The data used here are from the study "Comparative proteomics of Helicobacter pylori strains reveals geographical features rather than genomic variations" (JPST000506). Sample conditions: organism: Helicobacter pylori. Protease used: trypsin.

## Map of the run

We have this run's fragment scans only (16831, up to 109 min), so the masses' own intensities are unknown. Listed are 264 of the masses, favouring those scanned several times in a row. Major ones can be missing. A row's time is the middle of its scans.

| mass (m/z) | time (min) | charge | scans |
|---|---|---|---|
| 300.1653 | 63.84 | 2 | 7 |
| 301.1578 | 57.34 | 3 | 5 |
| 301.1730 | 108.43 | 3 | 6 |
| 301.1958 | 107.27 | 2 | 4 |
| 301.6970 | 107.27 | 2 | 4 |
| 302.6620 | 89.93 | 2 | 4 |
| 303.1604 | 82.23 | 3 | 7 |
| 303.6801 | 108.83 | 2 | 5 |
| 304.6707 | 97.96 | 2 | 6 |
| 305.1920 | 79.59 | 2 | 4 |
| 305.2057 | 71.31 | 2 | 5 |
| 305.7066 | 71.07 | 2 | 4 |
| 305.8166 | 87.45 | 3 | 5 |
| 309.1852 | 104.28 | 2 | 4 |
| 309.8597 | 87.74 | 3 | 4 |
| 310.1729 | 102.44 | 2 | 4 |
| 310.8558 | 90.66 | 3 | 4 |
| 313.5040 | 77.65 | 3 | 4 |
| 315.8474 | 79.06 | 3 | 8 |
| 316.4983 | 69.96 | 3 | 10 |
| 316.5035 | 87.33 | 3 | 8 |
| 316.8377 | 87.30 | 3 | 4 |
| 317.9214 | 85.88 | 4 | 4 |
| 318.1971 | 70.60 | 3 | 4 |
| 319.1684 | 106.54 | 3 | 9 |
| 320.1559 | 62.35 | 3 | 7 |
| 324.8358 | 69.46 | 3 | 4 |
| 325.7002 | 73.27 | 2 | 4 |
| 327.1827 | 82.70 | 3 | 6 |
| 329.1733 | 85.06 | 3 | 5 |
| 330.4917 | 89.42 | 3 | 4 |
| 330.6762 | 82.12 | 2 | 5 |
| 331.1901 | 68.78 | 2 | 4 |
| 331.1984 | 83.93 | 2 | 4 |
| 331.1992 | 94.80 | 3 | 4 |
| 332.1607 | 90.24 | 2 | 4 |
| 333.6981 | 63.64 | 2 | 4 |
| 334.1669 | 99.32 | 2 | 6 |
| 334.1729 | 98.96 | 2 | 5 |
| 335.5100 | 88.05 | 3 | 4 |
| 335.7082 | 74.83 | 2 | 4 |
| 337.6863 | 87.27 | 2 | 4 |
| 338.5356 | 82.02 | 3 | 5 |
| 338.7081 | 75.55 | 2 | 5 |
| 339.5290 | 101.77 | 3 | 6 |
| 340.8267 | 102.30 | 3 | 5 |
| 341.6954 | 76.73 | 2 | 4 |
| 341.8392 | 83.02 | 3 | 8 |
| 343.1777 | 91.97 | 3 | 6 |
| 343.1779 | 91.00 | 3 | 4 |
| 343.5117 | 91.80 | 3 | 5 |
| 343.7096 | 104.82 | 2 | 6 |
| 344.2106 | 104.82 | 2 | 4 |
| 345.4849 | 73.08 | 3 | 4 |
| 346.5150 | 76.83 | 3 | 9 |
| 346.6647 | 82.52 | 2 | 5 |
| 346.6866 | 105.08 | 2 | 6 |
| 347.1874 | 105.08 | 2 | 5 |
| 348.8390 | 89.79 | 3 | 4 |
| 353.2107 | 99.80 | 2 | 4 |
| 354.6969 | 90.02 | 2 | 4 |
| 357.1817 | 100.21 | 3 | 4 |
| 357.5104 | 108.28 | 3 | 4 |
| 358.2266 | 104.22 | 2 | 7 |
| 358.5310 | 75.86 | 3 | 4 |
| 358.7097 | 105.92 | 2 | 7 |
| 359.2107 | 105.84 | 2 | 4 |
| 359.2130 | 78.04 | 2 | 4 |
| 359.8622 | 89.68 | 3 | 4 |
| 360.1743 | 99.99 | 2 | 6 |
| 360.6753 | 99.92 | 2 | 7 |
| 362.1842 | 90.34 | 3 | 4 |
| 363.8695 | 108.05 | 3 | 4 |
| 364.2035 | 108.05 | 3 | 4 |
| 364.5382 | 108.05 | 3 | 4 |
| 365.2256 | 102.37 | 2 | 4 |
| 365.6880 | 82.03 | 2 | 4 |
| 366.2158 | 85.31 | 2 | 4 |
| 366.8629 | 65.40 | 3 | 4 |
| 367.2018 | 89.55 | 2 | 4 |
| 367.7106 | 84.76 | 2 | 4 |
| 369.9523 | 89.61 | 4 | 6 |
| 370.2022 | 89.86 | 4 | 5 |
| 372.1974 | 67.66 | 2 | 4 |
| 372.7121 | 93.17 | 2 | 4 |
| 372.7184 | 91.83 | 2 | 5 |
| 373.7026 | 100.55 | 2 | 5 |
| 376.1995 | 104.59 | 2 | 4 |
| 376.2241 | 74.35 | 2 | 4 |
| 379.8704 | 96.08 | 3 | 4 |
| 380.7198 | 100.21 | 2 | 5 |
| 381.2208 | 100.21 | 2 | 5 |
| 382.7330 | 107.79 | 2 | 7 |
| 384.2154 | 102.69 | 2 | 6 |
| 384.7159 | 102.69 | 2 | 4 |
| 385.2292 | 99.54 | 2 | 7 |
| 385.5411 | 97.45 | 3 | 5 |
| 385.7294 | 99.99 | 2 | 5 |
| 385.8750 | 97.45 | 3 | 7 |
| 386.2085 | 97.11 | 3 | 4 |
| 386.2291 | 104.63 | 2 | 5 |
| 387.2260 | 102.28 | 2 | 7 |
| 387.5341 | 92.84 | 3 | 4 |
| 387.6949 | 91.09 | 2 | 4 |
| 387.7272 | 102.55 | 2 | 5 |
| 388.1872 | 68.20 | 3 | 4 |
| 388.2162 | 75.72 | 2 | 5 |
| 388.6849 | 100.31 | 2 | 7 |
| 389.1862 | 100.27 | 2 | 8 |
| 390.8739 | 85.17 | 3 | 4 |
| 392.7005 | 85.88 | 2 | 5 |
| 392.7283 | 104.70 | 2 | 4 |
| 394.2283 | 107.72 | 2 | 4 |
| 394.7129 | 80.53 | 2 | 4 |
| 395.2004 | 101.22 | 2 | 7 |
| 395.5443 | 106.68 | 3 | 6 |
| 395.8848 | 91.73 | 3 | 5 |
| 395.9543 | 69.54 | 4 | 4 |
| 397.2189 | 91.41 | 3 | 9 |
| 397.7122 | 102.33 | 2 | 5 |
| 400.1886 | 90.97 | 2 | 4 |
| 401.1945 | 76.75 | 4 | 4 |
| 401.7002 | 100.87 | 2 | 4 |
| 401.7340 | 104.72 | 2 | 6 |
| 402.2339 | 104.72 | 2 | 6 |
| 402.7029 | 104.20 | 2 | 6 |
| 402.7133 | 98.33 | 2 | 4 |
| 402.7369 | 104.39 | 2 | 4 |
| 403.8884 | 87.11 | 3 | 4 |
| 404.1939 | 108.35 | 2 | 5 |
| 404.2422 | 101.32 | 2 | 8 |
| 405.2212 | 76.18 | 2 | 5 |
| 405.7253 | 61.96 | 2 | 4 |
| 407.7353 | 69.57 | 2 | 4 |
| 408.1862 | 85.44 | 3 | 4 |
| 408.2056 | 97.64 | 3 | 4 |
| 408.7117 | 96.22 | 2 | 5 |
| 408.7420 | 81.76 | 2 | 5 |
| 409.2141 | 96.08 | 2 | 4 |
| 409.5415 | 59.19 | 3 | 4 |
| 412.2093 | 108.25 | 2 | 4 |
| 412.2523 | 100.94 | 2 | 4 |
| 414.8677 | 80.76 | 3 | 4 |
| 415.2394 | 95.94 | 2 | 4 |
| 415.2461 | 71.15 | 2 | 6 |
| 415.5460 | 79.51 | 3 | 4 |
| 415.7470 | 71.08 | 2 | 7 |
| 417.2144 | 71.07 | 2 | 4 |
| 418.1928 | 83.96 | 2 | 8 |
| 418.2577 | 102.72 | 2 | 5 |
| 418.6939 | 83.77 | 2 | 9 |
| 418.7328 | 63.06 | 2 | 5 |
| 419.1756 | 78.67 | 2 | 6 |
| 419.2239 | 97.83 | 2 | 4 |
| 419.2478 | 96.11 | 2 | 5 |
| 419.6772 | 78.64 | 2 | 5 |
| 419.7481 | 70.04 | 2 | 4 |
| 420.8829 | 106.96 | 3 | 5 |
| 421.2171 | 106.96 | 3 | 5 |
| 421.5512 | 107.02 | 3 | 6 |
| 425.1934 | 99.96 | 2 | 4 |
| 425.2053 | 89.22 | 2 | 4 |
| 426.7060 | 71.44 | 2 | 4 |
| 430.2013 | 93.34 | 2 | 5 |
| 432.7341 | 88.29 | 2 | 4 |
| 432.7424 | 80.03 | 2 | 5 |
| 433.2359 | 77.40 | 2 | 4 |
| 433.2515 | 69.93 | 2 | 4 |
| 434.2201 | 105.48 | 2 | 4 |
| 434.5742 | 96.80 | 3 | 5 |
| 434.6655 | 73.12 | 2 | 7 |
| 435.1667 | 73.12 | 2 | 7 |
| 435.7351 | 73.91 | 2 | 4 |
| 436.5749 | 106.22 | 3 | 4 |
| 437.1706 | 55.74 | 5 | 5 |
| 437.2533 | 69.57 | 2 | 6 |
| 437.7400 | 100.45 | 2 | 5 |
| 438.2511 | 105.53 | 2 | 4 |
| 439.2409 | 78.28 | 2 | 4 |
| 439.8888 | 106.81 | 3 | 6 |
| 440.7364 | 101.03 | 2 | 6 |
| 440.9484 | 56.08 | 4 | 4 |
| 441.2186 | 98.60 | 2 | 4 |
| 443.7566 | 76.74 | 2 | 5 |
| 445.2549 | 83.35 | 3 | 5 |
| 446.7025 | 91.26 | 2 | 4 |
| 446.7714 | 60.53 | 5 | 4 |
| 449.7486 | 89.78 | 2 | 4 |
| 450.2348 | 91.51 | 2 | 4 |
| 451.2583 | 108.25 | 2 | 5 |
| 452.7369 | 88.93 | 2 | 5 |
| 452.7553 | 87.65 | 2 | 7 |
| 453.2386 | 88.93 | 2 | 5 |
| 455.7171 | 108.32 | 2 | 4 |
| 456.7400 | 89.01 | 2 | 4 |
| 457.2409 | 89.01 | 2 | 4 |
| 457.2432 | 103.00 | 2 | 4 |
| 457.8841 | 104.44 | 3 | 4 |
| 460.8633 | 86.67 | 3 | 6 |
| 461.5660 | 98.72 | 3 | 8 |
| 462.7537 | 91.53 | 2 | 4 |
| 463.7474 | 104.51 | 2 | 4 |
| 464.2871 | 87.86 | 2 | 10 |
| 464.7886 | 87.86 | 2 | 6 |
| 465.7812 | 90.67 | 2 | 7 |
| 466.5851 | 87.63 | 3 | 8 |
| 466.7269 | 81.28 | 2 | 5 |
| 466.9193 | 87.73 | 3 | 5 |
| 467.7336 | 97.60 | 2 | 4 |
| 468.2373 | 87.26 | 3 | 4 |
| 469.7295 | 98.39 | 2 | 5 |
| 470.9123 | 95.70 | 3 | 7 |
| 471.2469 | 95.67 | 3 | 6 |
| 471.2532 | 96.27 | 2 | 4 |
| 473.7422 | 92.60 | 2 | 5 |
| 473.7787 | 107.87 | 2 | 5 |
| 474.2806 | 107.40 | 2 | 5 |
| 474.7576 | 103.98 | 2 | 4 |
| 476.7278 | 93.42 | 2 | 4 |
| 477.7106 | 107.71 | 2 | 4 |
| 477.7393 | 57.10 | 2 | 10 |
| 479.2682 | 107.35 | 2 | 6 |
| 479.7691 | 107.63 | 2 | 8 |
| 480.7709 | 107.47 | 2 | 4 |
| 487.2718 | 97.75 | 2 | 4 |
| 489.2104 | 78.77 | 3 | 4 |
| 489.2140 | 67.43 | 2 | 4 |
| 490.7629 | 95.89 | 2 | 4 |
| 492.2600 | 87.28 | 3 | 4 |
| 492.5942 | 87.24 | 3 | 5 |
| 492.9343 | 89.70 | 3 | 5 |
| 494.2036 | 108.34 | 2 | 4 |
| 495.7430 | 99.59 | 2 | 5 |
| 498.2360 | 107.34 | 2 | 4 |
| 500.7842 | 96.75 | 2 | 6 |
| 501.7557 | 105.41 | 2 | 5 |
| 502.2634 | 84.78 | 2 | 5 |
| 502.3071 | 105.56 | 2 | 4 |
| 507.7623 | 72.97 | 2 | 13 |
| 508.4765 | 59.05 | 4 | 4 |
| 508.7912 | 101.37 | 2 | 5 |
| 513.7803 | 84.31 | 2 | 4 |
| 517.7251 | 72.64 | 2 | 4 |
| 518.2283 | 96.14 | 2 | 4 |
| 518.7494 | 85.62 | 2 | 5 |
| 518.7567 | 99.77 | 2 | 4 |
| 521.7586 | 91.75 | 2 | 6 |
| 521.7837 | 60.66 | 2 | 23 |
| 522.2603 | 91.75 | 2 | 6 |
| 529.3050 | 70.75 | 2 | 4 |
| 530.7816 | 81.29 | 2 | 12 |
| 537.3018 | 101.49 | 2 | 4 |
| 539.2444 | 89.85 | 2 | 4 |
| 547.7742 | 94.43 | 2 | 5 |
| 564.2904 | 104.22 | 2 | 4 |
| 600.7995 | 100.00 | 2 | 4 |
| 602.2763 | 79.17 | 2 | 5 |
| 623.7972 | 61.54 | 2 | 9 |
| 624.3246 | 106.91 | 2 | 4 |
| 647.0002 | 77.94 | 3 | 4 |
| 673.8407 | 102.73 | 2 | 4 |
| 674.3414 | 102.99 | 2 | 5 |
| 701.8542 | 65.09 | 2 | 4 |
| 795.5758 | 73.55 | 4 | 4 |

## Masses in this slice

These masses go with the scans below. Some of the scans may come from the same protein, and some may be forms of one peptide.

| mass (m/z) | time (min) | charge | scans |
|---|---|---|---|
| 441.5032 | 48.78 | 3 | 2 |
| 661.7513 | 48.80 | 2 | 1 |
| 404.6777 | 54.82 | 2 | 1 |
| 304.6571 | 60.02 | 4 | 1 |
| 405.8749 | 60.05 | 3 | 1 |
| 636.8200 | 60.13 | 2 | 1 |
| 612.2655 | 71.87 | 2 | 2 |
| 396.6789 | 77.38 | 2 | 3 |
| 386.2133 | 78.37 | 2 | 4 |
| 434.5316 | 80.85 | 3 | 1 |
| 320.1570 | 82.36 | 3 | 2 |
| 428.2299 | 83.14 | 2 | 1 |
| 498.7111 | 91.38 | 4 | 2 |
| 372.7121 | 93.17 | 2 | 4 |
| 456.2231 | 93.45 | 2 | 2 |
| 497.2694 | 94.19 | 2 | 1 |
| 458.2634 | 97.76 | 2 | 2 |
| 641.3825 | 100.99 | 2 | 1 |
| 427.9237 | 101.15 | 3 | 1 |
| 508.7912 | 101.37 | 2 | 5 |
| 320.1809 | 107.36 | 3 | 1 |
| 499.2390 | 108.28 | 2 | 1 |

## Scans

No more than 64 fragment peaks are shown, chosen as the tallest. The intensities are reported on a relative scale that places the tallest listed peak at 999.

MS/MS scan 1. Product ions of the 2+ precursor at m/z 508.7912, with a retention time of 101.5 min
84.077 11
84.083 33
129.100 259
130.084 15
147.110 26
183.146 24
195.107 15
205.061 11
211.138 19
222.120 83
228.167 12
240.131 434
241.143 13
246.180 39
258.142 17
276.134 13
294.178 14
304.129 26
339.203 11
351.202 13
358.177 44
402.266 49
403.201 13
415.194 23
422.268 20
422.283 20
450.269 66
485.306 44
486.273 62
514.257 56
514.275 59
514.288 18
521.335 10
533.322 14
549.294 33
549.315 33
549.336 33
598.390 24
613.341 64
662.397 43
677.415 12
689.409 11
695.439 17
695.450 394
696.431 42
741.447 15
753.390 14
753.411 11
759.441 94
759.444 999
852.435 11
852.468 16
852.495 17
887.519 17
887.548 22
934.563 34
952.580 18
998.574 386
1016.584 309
Assignment: EKPLM(+15.99)GVVK (high, 99%)
Protein: Co-chaperonin GroES (groES, P0A0R3)
Assigned peaks: 759.444 y7; 240.131 b2-H2O; 695.450 y7-CH4SO; 1016.584 precursor; 450.269 b4-H2O; 613.341 internal-PLM(+15.99)GVV; 486.273 internal-KPLM(+15.99); 402.266 y4; 358.177 internal-PLM(+15.99); 485.306 y5-CH4SO; 662.397 y6; 246.180 y2; 549.315 y5; 598.390 y6-CH4SO; 887.548 y8; 258.142 b2; 852.468 b8-H2O; 130.084 y1-NH3; 753.390 b7-H2O; 403.201 internal-M(+15.99)GVV

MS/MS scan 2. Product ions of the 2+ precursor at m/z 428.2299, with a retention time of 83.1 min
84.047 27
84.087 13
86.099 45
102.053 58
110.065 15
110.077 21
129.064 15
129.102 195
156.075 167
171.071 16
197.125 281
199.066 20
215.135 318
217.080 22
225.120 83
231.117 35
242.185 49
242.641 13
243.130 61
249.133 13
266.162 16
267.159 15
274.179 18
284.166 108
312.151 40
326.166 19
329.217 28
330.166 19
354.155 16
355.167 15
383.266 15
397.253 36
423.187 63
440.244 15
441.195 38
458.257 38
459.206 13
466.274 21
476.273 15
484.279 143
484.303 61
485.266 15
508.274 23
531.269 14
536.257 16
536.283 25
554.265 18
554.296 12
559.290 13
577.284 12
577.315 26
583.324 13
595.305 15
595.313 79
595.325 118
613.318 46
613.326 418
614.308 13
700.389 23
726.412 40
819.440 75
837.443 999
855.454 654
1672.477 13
Assignment: EIESLKH (high, 99%)
Protein: Sodium/proline symporter (BB468_00630, A0AB36S4X4)
Assigned peaks: 855.454 precursor; 613.326 y5; 215.135 a2; 156.075 y1; 484.279 y4; 595.325 y5-H2O; 284.166 y2; 225.120 b2-H2O; 243.130 b2; 102.053 a1; 86.099 immonium L/I; 312.151 internal-IES-H2O; 726.412 y6; 458.257 internal-ESLK; 441.195 b4-H2O; 397.253 y3; 329.217 internal-SLK; 700.389 b6; 466.274 y4-H2O; 330.166 internal-IES; 242.641 y4++; 459.206 b4

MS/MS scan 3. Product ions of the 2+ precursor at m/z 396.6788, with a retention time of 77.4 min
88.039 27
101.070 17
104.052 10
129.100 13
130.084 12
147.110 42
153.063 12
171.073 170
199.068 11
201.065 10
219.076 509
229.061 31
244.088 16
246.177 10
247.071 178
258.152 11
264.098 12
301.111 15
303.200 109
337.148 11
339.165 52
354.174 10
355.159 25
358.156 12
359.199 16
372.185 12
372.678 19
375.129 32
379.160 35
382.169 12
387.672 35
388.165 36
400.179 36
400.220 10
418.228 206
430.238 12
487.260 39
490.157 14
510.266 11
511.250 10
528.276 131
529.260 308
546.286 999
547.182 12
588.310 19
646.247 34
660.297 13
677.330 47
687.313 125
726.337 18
Assignment: DMQDGVK (high, 99%)
Protein: Urease subunit beta (ureB, P69996)
Assigned peaks: 546.286 y5; 219.076 a2; 529.260 y5-NH3; 418.228 y4; 247.071 b2; 528.276 y5-H2O; 303.200 y3; 339.165 y6++; 677.330 y6; 147.110 y1; 388.165 precursor-NH3++; 400.179 internal-QDGV; 387.672 precursor-H2O++; 646.247 b6; 375.129 b3; 229.061 b2-H2O; 88.039 a1; 101.070 immonium Q; 301.111 internal-QDG; 490.157 b4; 660.297 y6-NH3; 129.100 y1-H2O; 130.084 y1-NH3; 547.182 b5; 400.220 y4-H2O; 246.177 y2; 104.052 immonium M

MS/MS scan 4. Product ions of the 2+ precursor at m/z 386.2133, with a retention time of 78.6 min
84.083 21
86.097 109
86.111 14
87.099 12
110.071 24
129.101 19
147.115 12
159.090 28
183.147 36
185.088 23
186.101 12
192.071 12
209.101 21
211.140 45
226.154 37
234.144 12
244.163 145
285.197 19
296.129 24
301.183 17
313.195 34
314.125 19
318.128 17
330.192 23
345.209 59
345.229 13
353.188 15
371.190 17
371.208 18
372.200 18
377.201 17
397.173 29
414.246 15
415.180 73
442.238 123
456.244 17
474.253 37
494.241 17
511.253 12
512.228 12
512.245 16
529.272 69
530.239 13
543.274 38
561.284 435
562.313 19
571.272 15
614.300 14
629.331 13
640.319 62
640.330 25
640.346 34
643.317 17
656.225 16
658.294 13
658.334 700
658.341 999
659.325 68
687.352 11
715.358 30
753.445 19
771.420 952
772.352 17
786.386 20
Assignment: IPSETPK (high, 99%)
Protein: Lon protease (lon, A0A6F8EKQ1)
Assigned peaks: 658.341 y6; 771.420 precursor; 561.284 y5; 244.163 y2; 86.097 immonium L/I; 415.180 internal-PSET; 345.209 y3; 211.140 b2; 543.274 y5-H2O; 226.154 y2-H2O; 474.253 y4; 183.147 a2; 640.330 y6-H2O; 129.101 y1-H2O; 318.128 internal-SET; 456.244 y4-H2O; 377.201 precursor-H2O++; 87.099 immonium L/I 13C; 147.115 y1

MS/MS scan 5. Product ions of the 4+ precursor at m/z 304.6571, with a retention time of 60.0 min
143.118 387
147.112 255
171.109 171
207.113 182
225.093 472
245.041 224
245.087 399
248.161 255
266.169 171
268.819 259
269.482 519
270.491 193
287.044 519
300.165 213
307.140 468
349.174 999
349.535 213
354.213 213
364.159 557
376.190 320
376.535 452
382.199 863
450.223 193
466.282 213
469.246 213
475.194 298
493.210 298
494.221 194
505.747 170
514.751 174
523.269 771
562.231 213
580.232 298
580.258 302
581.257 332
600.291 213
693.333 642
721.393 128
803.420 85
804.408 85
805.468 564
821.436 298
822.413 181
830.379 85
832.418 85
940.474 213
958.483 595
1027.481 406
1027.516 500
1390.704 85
Assignment: AVSHKISEGC(+57.02)K (high, 99%)
Protein: Co-chaperonin GroES (groES, P0A0R3)
Assigned peaks: 349.174 y9+++; 382.199 y10+++; 523.269 y9++; 693.333 y6; 958.483 y8; 364.159 y3; 1027.516 y9-H2O; 307.140 y2; 143.118 a2; 475.194 y4-H2O; 493.210 y4; 580.232 y5; 147.112 y1; 562.231 y5-H2O; 940.474 y8-H2O; 514.751 y9-NH3++; 171.109 b2; 803.420 y7-H2O; 804.408 y7-NH3

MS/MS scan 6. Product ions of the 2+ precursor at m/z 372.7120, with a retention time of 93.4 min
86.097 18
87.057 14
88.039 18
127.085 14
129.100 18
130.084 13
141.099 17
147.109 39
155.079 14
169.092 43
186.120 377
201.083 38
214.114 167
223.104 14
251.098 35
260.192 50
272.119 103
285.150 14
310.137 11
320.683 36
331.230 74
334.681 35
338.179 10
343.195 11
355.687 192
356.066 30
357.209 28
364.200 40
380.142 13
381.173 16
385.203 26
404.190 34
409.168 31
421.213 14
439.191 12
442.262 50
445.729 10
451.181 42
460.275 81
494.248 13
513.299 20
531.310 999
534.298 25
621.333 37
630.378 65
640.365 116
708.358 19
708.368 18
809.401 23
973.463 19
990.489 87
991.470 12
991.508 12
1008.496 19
Assignment: NVAEAIK (high, 99%)
Protein: ATP F0F1 synthase subunit delta (B0X56_00680, A0ABD6QZ29)
Assigned peaks: 531.310 y5; 186.120 a2; 214.114 b2; 272.119 internal-AEA; 460.275 y4; 331.230 y3; 630.378 y6; 260.192 y2; 442.262 y4-H2O; 364.200 precursor-NH3++; 147.109 y1; 201.083 internal-AE; 385.203 internal-AEAI; 513.299 y5-H2O; 129.100 y1-H2O; 86.097 immonium L/I; 285.150 b3; 87.057 a1; 130.084 y1-NH3

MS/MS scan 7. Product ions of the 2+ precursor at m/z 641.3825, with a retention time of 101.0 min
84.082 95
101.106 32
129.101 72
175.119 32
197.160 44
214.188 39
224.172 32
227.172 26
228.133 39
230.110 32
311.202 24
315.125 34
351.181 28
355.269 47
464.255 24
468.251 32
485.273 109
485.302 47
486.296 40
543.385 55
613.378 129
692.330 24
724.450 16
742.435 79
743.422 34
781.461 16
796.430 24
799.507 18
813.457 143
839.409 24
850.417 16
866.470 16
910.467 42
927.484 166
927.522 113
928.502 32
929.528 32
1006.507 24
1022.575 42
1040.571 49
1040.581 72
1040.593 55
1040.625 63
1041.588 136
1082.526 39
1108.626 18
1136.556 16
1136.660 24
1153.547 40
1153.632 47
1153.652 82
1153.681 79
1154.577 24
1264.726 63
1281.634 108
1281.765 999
Assignment: KLINAEKPNVR (high, 99%)
Protein: ATP-dependent zinc metalloprotease FtsH (ftsH, P71408)
Assigned peaks: 1281.765 precursor; 927.484 y8; 813.457 y7; 613.378 y5; 84.082 immonium K-NH3; 1153.681 y10; 742.435 y6; 1040.581 y9; 355.269 b3; 910.467 y8-NH3; 1022.575 y9-H2O; 214.188 a2; 175.119 y1; 101.106 a1; 224.172 b2-H2O; 468.251 y4-NH3; 464.255 y8++; 796.430 y7-NH3; 1136.660 y10-NH3

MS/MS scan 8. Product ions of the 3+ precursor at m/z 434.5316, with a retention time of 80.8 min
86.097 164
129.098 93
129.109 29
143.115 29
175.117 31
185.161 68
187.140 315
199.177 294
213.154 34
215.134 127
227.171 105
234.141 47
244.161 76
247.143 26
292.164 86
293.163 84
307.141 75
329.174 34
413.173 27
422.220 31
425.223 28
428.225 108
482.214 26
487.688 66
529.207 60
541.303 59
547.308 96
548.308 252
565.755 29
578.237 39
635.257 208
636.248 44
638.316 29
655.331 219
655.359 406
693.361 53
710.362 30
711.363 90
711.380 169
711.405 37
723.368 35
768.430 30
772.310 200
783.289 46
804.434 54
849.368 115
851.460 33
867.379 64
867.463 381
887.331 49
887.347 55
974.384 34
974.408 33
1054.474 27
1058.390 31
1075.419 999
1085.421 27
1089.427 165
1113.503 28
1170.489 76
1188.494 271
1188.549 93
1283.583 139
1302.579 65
Assignment: LLTSDHGNC(+57.02)ER (high, 99%)
Protein: 2,3-bisphosphoglycerate-independent phosphoglycerate mutase (gpmI, P56196)
Assigned peaks: 1075.419 y9; 199.177 a2; 1188.494 y10; 635.257 y5; 772.310 y6; 86.097 immonium L/I; 227.171 b2; 1170.489 y10-H2O; 487.688 y8++; 529.207 y9-H2O++; 887.347 y7; 578.237 y4; 974.384 y8; 1058.390 y9-NH3; 175.117 y1

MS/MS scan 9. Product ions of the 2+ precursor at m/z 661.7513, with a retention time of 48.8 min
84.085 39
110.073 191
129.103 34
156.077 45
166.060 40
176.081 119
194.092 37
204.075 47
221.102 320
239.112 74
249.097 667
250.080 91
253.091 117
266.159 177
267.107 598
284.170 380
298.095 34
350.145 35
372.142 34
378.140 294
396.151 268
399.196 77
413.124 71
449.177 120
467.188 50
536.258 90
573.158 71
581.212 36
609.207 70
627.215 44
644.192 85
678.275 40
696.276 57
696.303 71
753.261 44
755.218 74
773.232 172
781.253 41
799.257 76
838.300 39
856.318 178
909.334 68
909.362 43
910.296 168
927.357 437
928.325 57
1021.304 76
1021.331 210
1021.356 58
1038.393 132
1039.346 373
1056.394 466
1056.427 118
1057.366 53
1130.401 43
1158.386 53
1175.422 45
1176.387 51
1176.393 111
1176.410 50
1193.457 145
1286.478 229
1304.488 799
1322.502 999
Assignment: EHEAC(+57.02)C(+57.02)HDHK (high, 99%)
Protein: Co-chaperonin GroES (groES, P0A0R3)
Assigned peaks: 1322.502 precursor; 249.097 b2-H2O; 267.107 b2; 1056.394 y8; 927.357 y7; 284.170 y2; 1039.346 b8; 378.140 b3-H2O; 396.151 b3; 1021.331 b8-H2O; 110.073 immonium H; 856.318 y6; 266.159 y2-H2O; 1193.457 y9; 1038.393 y8-H2O; 449.177 b4-H2O; 253.091 internal-HD; 1176.393 b9; 536.258 y4; 399.196 y3; 239.112 a2; 413.124 internal-C(+57.02)HD; 609.207 b5-H2O; 909.334 y7-H2O; 696.276 y5; 1158.386 b9-H2O; 1176.410 y9-NH3; 467.188 b4; 627.215 b5; 678.275 y5-H2O; 838.300 y6-H2O; 129.103 y1-H2O; 298.095 internal-C(+57.02)H

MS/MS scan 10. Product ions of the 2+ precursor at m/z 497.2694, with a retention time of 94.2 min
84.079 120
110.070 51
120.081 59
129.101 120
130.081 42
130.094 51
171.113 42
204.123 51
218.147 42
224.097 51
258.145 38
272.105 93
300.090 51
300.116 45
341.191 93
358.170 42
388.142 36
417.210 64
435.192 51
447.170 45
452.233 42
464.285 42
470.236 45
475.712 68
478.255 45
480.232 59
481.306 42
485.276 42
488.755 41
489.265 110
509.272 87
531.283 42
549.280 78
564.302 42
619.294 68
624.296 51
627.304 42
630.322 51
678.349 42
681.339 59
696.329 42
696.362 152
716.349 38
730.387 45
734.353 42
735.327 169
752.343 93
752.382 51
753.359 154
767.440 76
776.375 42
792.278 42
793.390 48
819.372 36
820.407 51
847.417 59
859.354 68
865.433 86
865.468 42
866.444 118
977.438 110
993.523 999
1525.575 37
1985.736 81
Assignment: KIQN(+0.98)GSFAK (high, 99%)
Protein: Ketol-acid reductoisomerase (NADP(+)) (ilvC, O25097)
Assigned peaks: 993.523 precursor; 735.327 y7-NH3; 84.079 immonium K-NH3; 129.101 y1-H2O; 752.343 y7; 509.272 y5; 865.433 y8; 847.417 b8; 120.081 immonium F; 624.296 y6; 734.353 y7-H2O; 776.375 b7; 218.147 y2; 485.276 b4; 488.755 precursor-NH3++

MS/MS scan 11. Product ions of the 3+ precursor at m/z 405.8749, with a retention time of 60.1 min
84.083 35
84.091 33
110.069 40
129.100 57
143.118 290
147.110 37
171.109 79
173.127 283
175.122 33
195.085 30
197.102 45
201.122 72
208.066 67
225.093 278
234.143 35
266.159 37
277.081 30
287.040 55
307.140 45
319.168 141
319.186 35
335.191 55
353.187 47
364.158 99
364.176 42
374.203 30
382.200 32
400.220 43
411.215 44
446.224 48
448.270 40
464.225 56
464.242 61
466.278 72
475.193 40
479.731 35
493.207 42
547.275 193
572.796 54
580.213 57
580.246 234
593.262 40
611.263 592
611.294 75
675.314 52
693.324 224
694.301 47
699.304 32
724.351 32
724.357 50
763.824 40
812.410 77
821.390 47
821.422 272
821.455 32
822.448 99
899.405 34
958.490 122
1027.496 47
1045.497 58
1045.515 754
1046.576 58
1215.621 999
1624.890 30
The same neutral mass as scan 5, in a different charge state and at about the same time. Recurring here: scan 5's b2, y1, y2, y4, y5, y6, y8 and y10+++.
Assignment: AVSHKISEGC(+57.02)K (high, 99%)
Protein: Co-chaperonin GroES (groES, P0A0R3)
Assigned peaks: 1215.621 precursor; 1045.515 y9; 143.118 a2; 821.422 y7; 580.246 y5; 693.324 y6; 958.490 y8; 171.109 b2; 466.278 internal-SHKI; 572.796 y10++; 675.314 y6-H2O; 1027.496 y9-H2O; 307.140 y2; 411.215 y7++; 493.207 y4; 110.069 immonium H; 475.193 y4-H2O; 147.110 y1; 382.200 y10+++

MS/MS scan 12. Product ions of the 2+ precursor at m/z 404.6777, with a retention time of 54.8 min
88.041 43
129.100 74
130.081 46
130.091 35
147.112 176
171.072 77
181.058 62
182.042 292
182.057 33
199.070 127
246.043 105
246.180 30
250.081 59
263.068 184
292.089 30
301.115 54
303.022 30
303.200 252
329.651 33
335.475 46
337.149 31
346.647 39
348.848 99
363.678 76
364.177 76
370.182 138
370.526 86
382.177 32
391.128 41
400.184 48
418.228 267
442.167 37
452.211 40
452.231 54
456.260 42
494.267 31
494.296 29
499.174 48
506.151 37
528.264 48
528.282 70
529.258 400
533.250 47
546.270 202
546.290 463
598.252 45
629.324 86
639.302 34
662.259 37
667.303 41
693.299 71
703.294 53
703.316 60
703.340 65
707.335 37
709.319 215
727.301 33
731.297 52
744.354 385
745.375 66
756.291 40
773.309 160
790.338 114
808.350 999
Relative to scan 3, this peptide measures about 16.00 Da heavier. The peaks in common include scan 3's y1, y2, y3, y4 and y5. Shifted by that mass: scan 3's b2 to 263.068, b3 to 391.128, b4 to 506.151.
Assignment: DM(+15.99)QDGVK (high, 99%)
Protein: Urease subunit beta (ureB, P69996)
Assigned peaks: 808.350 precursor; 546.290 y5; 529.258 y5-NH3; 418.228 y4; 303.200 y3; 263.068 b2; 147.112 y1; 199.070 b2-CH4SO; 629.324 y6-CH4SO; 129.100 y1-H2O; 528.282 y5-H2O; 301.115 internal-QDG; 499.174 b5-CH4SO; 400.184 internal-QDGV; 88.041 a1; 391.128 b3; 506.151 b4; 246.180 y2

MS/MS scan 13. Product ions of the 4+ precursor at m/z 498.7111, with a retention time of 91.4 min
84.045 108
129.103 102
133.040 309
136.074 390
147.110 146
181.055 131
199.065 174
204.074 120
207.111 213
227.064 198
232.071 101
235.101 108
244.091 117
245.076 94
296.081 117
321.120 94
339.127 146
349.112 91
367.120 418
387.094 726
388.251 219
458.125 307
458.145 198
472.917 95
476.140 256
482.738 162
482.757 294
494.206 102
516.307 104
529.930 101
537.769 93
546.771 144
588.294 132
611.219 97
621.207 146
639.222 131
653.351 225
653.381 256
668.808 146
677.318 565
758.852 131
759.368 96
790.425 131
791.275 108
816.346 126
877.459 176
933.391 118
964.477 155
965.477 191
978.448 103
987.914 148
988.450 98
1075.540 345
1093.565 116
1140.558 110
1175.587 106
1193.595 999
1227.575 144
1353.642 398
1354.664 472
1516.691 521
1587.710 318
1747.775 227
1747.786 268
Assignment: EDC(+57.02)AYC(+57.02)TQSSHHQGAIK (high, 99%)
Protein: Biotin synthase (bioB, O25956)
Assigned peaks: 1193.595 y11; 387.094 b3-H2O; 677.318 y12++; 1516.691 y13; 1353.642 y12; 136.074 immonium Y; 1075.540 y10-NH3; 1587.710 y14; 133.040 immonium C(cam); 458.125 b4-H2O; 482.757 y9++; 653.381 y6; 476.140 b4; 1747.775 y15; 388.251 y4; 227.064 b2-H2O; 877.459 y8; 964.477 y9; 621.207 b5-H2O; 147.110 y1; 668.808 y12-NH3++; 546.771 y10++; 588.294 y11-H2O++; 758.852 y13++; 790.425 y7; 84.045 immonium E-H2O; 1175.587 y11-H2O; 516.307 y5; 129.103 y1-H2O; 494.206 precursor-H2O++++; 245.076 b2; 537.769 y10-H2O++

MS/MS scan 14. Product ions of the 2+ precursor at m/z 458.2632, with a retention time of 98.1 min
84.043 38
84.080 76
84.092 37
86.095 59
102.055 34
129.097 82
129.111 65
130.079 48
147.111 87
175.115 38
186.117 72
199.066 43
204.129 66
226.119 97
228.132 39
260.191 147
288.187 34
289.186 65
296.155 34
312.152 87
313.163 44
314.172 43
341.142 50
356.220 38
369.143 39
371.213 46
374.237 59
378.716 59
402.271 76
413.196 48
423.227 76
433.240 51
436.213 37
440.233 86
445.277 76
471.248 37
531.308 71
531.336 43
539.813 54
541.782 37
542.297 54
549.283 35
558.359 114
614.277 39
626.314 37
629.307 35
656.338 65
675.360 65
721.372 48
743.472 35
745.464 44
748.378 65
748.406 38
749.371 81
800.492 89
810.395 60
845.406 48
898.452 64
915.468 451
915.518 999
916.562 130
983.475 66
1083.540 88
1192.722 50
Assignment: DGK(+57.02)IAGIGK (very low, 30%); else (+57.02)-DGKIAGIGK (very low, 5%)
Same sequence; the site is what is uncertain.
Protein: Urease subunit beta (ureB, P69996), if the peptide is right
Assigned peaks for the leading candidate: 915.518 precursor; 558.359 y6; 800.492 y8; 147.111 y1; 84.080 immonium K-NH3; 445.277 y5; 204.129 y2; 86.095 immonium L/I; 374.237 y4; 542.297 b5; 341.142 b3-NH3; 471.248 b4; 743.472 y7

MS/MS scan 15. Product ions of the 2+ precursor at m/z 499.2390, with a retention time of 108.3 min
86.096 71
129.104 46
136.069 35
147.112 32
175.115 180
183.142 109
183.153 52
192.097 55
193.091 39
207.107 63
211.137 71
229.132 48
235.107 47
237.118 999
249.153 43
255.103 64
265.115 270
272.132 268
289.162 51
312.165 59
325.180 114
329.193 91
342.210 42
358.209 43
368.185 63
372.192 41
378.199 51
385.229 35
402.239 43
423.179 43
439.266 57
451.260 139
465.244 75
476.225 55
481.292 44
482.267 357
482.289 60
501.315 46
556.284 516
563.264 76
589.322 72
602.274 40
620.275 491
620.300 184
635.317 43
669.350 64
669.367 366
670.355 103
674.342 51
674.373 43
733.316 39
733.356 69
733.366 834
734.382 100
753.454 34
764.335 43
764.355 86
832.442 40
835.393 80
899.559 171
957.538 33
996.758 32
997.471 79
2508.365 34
Assignment: TYIGSM(+15.99)PGR (high, 99%)
Protein: Lon protease (lon, A0A6F8EKQ1)
Assigned peaks: 237.118 a2; 733.366 y7; 620.275 y6; 669.367 y7-CH4SO; 265.115 b2; 175.115 y1; 329.193 y3; 997.471 precursor; 563.264 y5; 86.096 immonium L/I; 312.165 y3-NH3; 476.225 y4; 378.199 b3; 602.274 y6-H2O

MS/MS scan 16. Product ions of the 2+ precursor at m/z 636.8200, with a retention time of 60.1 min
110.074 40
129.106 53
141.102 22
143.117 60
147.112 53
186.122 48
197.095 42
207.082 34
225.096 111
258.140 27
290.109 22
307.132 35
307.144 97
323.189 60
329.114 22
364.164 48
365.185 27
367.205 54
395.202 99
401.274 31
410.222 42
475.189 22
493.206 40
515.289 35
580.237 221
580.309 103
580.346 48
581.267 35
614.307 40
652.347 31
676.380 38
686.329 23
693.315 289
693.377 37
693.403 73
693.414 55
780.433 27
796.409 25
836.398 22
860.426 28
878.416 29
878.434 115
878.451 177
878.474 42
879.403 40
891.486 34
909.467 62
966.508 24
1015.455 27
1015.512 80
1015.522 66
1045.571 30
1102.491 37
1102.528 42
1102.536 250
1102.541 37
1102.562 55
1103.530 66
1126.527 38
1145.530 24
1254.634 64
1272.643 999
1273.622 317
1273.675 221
Compared with scan 11, this peptide measures about 57.02 Da heavier. Shared peaks include scan 11's y1, y2, y4, y5 and y6. Moved by the same mass: that scan's y7 to 878.434, y8 to 1015.512, y9 to 1102.528.
Assignment: AVSHK(+57.02)ISEGC(+57.02)K (fairly high, 90%)
Protein: Co-chaperonin GroES (groES, P0A0R3)
Assigned peaks: 693.315 y6; 580.237 y5; 878.434 y7; 580.309 b5; 395.202 b4; 307.144 y2; 1015.512 y8; 693.403 b6; 909.467 b8; 143.117 a2; 367.205 a4; 147.112 y1; 364.164 y3; 1102.528 y9; 110.074 immonium H; 493.206 y4; 676.380 b6-NH3; 1126.527 b10; 860.426 y7-H2O; 258.140 b3; 780.433 b7; 966.508 b9; 475.189 y4-H2O

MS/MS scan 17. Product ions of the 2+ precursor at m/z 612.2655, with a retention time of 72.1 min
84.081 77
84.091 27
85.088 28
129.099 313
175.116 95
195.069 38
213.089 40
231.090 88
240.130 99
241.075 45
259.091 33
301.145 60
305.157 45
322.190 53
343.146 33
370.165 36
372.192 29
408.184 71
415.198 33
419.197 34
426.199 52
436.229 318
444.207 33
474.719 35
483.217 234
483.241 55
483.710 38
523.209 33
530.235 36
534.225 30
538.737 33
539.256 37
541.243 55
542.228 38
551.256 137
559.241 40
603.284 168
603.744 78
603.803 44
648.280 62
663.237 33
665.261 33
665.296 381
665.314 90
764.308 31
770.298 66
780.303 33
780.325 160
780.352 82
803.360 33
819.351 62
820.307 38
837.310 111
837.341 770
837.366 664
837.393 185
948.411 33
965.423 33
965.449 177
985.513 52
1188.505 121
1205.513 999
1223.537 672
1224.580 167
Assignment: EEKGDNDNFR (high, 99%)
Protein: Urease subunit beta (ureB, P69996)
Assigned peaks: 837.341 y7; 665.296 y5; 436.229 y3; 483.217 y8++; 965.449 y8; 780.325 y6; 551.256 y4; 175.116 y1; 603.744 precursor-NH3++; 84.081 immonium K-NH3; 770.298 b7-H2O; 648.280 y5-NH3; 819.351 y7-H2O; 322.190 y2; 426.199 b4-H2O; 305.157 y2-NH3; 559.241 b5; 820.307 y7-NH3; 370.165 b3-NH3; 474.719 y8-NH3++; 419.197 y3-NH3; 444.207 b4; 259.091 b2; 538.737 y9-H2O++; 948.411 y8-NH3; 534.225 y4-NH3

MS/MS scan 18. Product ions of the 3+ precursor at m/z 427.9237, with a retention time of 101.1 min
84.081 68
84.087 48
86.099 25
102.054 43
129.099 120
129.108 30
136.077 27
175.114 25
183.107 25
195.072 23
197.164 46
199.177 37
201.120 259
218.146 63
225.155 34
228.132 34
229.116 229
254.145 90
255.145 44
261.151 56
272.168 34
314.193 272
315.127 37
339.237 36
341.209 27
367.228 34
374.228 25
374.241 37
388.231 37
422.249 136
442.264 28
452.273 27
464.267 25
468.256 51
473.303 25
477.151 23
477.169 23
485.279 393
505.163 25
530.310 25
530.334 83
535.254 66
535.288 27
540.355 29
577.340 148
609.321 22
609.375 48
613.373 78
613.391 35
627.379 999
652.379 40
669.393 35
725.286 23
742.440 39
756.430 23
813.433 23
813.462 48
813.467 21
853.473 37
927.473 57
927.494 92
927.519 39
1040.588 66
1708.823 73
The same neutral mass as scan 7, at another charge and at about the same time. Recurring here: that scan's y5, y7, y8 and y9.
Assignment: KLINAEKPNVR (high, 99%)
Protein: ATP-dependent zinc metalloprotease FtsH (ftsH, P71408)
Assigned peaks: 485.279 y4; 577.340 y10++; 422.249 precursor-NH3+++; 927.494 y8; 613.373 y5; 84.081 immonium K-NH3; 1040.588 y9; 468.256 y4-NH3; 813.462 y7; 102.054 immonium E; 652.379 b6-NH3; 388.231 y3; 669.393 b6; 225.155 b2-NH3; 540.355 b5; 86.099 immonium L/I

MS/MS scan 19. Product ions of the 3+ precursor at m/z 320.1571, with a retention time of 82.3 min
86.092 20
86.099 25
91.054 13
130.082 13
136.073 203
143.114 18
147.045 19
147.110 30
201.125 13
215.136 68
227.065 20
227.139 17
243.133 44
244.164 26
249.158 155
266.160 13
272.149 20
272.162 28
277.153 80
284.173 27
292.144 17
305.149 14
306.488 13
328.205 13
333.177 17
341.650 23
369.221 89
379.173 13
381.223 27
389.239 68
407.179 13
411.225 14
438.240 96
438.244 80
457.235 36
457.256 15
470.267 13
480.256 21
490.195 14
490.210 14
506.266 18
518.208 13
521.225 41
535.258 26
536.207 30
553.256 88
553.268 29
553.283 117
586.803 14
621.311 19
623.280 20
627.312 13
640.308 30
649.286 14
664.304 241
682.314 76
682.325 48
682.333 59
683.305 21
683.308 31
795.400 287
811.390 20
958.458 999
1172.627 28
Assignment: YLEDGPHK (high, 99%)
Protein: Lon protease (lon, A0A6F8EKQ1)
Assigned peaks: 958.458 precursor; 795.400 y7; 664.304 y6-H2O; 136.073 immonium Y; 249.158 a2; 277.153 b2; 438.244 y4; 682.314 y6; 521.225 b4; 147.110 y1; 553.268 y5; 381.223 y3; 284.173 y2; 535.258 y5-H2O; 86.099 immonium L/I; 266.160 y2-H2O

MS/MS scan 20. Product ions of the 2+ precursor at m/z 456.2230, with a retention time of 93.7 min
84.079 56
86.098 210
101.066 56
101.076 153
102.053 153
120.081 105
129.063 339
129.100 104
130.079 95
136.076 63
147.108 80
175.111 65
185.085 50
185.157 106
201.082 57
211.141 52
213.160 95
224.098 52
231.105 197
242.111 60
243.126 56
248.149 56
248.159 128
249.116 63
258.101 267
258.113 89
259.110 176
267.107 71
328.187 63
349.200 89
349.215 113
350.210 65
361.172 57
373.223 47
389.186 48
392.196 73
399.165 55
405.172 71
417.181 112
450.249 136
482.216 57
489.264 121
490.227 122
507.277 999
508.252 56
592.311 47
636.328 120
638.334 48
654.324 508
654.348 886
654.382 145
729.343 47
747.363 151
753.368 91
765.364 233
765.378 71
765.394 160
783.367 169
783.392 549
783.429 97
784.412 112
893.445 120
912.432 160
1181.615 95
Assignment: GAEFGTTTK (high, 99%)
Protein: Adenylosuccinate synthetase (purA, P56137)
Assigned peaks: 507.277 y5; 654.348 y6; 783.392 y7; 450.249 y4; 248.159 y2; 489.264 y5-H2O; 636.328 y6-H2O; 349.215 y3; 120.081 immonium F; 258.113 b3; 392.196 y7++; 405.172 b4; 765.378 y7-H2O; 361.172 internal-GTTT

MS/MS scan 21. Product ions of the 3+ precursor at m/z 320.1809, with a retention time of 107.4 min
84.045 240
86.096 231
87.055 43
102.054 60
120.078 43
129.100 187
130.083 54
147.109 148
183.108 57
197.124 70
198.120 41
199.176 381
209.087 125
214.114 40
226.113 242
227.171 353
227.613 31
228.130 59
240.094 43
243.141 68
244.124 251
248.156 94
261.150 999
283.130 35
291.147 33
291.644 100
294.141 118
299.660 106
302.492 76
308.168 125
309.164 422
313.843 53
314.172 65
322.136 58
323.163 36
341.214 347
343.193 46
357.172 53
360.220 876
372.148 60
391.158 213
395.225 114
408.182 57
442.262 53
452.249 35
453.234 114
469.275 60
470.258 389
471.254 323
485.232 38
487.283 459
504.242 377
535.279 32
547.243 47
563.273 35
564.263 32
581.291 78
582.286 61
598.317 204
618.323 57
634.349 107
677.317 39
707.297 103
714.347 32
Assignment: KVNENLNK (low, 60%); else LLNEQVNK isolated at M+1 (very low, 5%)
The evidence is split between these peptides.
Protein: ApolipoL family protein (RGC53_02855, A0AAW8XF93), if the peptide is right
Assigned peaks for the leading candidate: 309.164 y5++; 471.254 b4; 84.045 immonium E-H2O; 86.096 immonium L/I; 102.054 immonium E; 87.055 immonium N; 714.347 y6-NH3

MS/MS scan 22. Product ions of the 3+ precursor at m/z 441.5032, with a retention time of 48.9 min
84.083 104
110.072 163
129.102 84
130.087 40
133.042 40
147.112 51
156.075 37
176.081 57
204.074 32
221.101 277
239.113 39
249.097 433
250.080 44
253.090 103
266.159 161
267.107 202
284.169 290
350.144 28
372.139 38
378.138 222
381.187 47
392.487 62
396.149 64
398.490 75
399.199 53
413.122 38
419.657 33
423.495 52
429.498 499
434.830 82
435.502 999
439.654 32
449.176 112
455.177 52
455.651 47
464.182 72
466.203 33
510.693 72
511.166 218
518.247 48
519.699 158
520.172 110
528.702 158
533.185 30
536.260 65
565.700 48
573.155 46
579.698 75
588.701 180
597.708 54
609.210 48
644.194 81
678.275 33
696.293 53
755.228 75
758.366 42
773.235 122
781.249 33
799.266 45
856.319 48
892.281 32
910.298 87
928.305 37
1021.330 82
Same neutral mass as scan 9, at another charge and at about the same time. Recurring here: scan 9's b2, b3, y2, y3, y4, y5 and y6.
Assignment: EHEAC(+57.02)C(+57.02)HDHK (high, 99%)
Protein: Co-chaperonin GroES (groES, P0A0R3)
Assigned peaks: 435.502 precursor-H2O+++; 249.097 b2-H2O; 284.169 y2; 378.138 b3-H2O; 511.166 b8-H2O++; 267.107 b2; 588.701 b9++; 110.072 immonium H; 266.159 y2-H2O; 519.699 y8-H2O++; 528.702 y8++; 449.176 b4-H2O; 520.172 b8++; 129.102 y1-H2O; 1021.330 b8-H2O; 398.490 y9+++; 579.698 b9-H2O++; 464.182 y7++; 536.260 y4; 396.149 b3; 399.199 y3; 696.293 y5; 455.177 y7-H2O++; 147.112 y1; 856.319 y6; 518.247 y4-H2O; 609.210 b5-H2O; 381.187 y3-H2O; 573.155 internal-C(+57.02)C(+57.02)HD; 130.087 y1-NH3; 133.042 immonium C(cam); 239.113 a2; 413.122 internal-C(+57.02)HD; 419.657 y6-H2O++; 678.275 y5-H2O

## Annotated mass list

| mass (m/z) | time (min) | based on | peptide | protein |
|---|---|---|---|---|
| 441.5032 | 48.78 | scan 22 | EHEAC(+57.02)C(+57.02)HDHK | groES |
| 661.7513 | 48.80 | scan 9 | EHEAC(+57.02)C(+57.02)HDHK | groES |
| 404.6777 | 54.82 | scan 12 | DM(+15.99)QDGVK | ureB |
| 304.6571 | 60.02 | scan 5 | AVSHKISEGC(+57.02)K | groES |
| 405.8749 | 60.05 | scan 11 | AVSHKISEGC(+57.02)K | groES |
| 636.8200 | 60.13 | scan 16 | AVSHK(+57.02)ISEGC(+57.02)K | groES |
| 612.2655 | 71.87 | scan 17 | EEKGDNDNFR | ureB |
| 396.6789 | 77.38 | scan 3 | DMQDGVK | ureB |
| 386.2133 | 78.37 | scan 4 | IPSETPK | lon |
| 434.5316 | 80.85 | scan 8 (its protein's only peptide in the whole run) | LLTSDHGNC(+57.02)ER | gpmI (rests on one peptide) |
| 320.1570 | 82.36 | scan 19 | YLEDGPHK | lon |
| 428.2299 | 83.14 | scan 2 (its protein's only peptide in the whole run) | EIESLKH | Sodium/proline symporter (A0AB36S4X4) (rests on one peptide) |
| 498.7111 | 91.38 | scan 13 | EDC(+57.02)AYC(+57.02)TQSSHHQGAIK | bioB |
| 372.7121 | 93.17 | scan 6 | NVAEAIK | ATP F0F1 synthase subunit delta (A0ABD6QZ29) |
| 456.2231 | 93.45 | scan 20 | GAEFGTTTK | purA |
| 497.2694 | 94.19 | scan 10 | KIQN(+0.98)GSFAK | ilvC |
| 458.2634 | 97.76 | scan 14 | DGK(+57.02)IAGIGK (only a guess) | ureB, if the peptide is right |
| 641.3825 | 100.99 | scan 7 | KLINAEKPNVR | ftsH |
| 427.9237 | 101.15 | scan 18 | KLINAEKPNVR | ftsH |
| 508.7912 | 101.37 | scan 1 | EKPLM(+15.99)GVVK | groES |
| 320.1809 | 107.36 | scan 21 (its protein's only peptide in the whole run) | KVNENLNK (uncertain) | ApolipoL family protein (A0AAW8XF93), if the peptide is right (rests on one peptide) |
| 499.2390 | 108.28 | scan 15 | TYIGSM(+15.99)PGR | lon |

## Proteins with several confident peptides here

- Scans 1, 5, 9, 11, 16 and 22: 3 peptides of Co-chaperonin GroES (groES, P0A0R3). These scans cover residues 33-52 and 107-116 of its 118 residues.
- Scans 3, 12 and 17: 2 peptides of Urease subunit beta (ureB, P69996). These scans cover residues 103-109 and 392-401 of its 569 residues. Scan 14 may belong here too.
- Scans 4, 15 and 19: 3 peptides of Lon protease (lon, A0A6F8EKQ1). These scans cover residues 408-416, 571-578 and 700-706 of its 834 residues.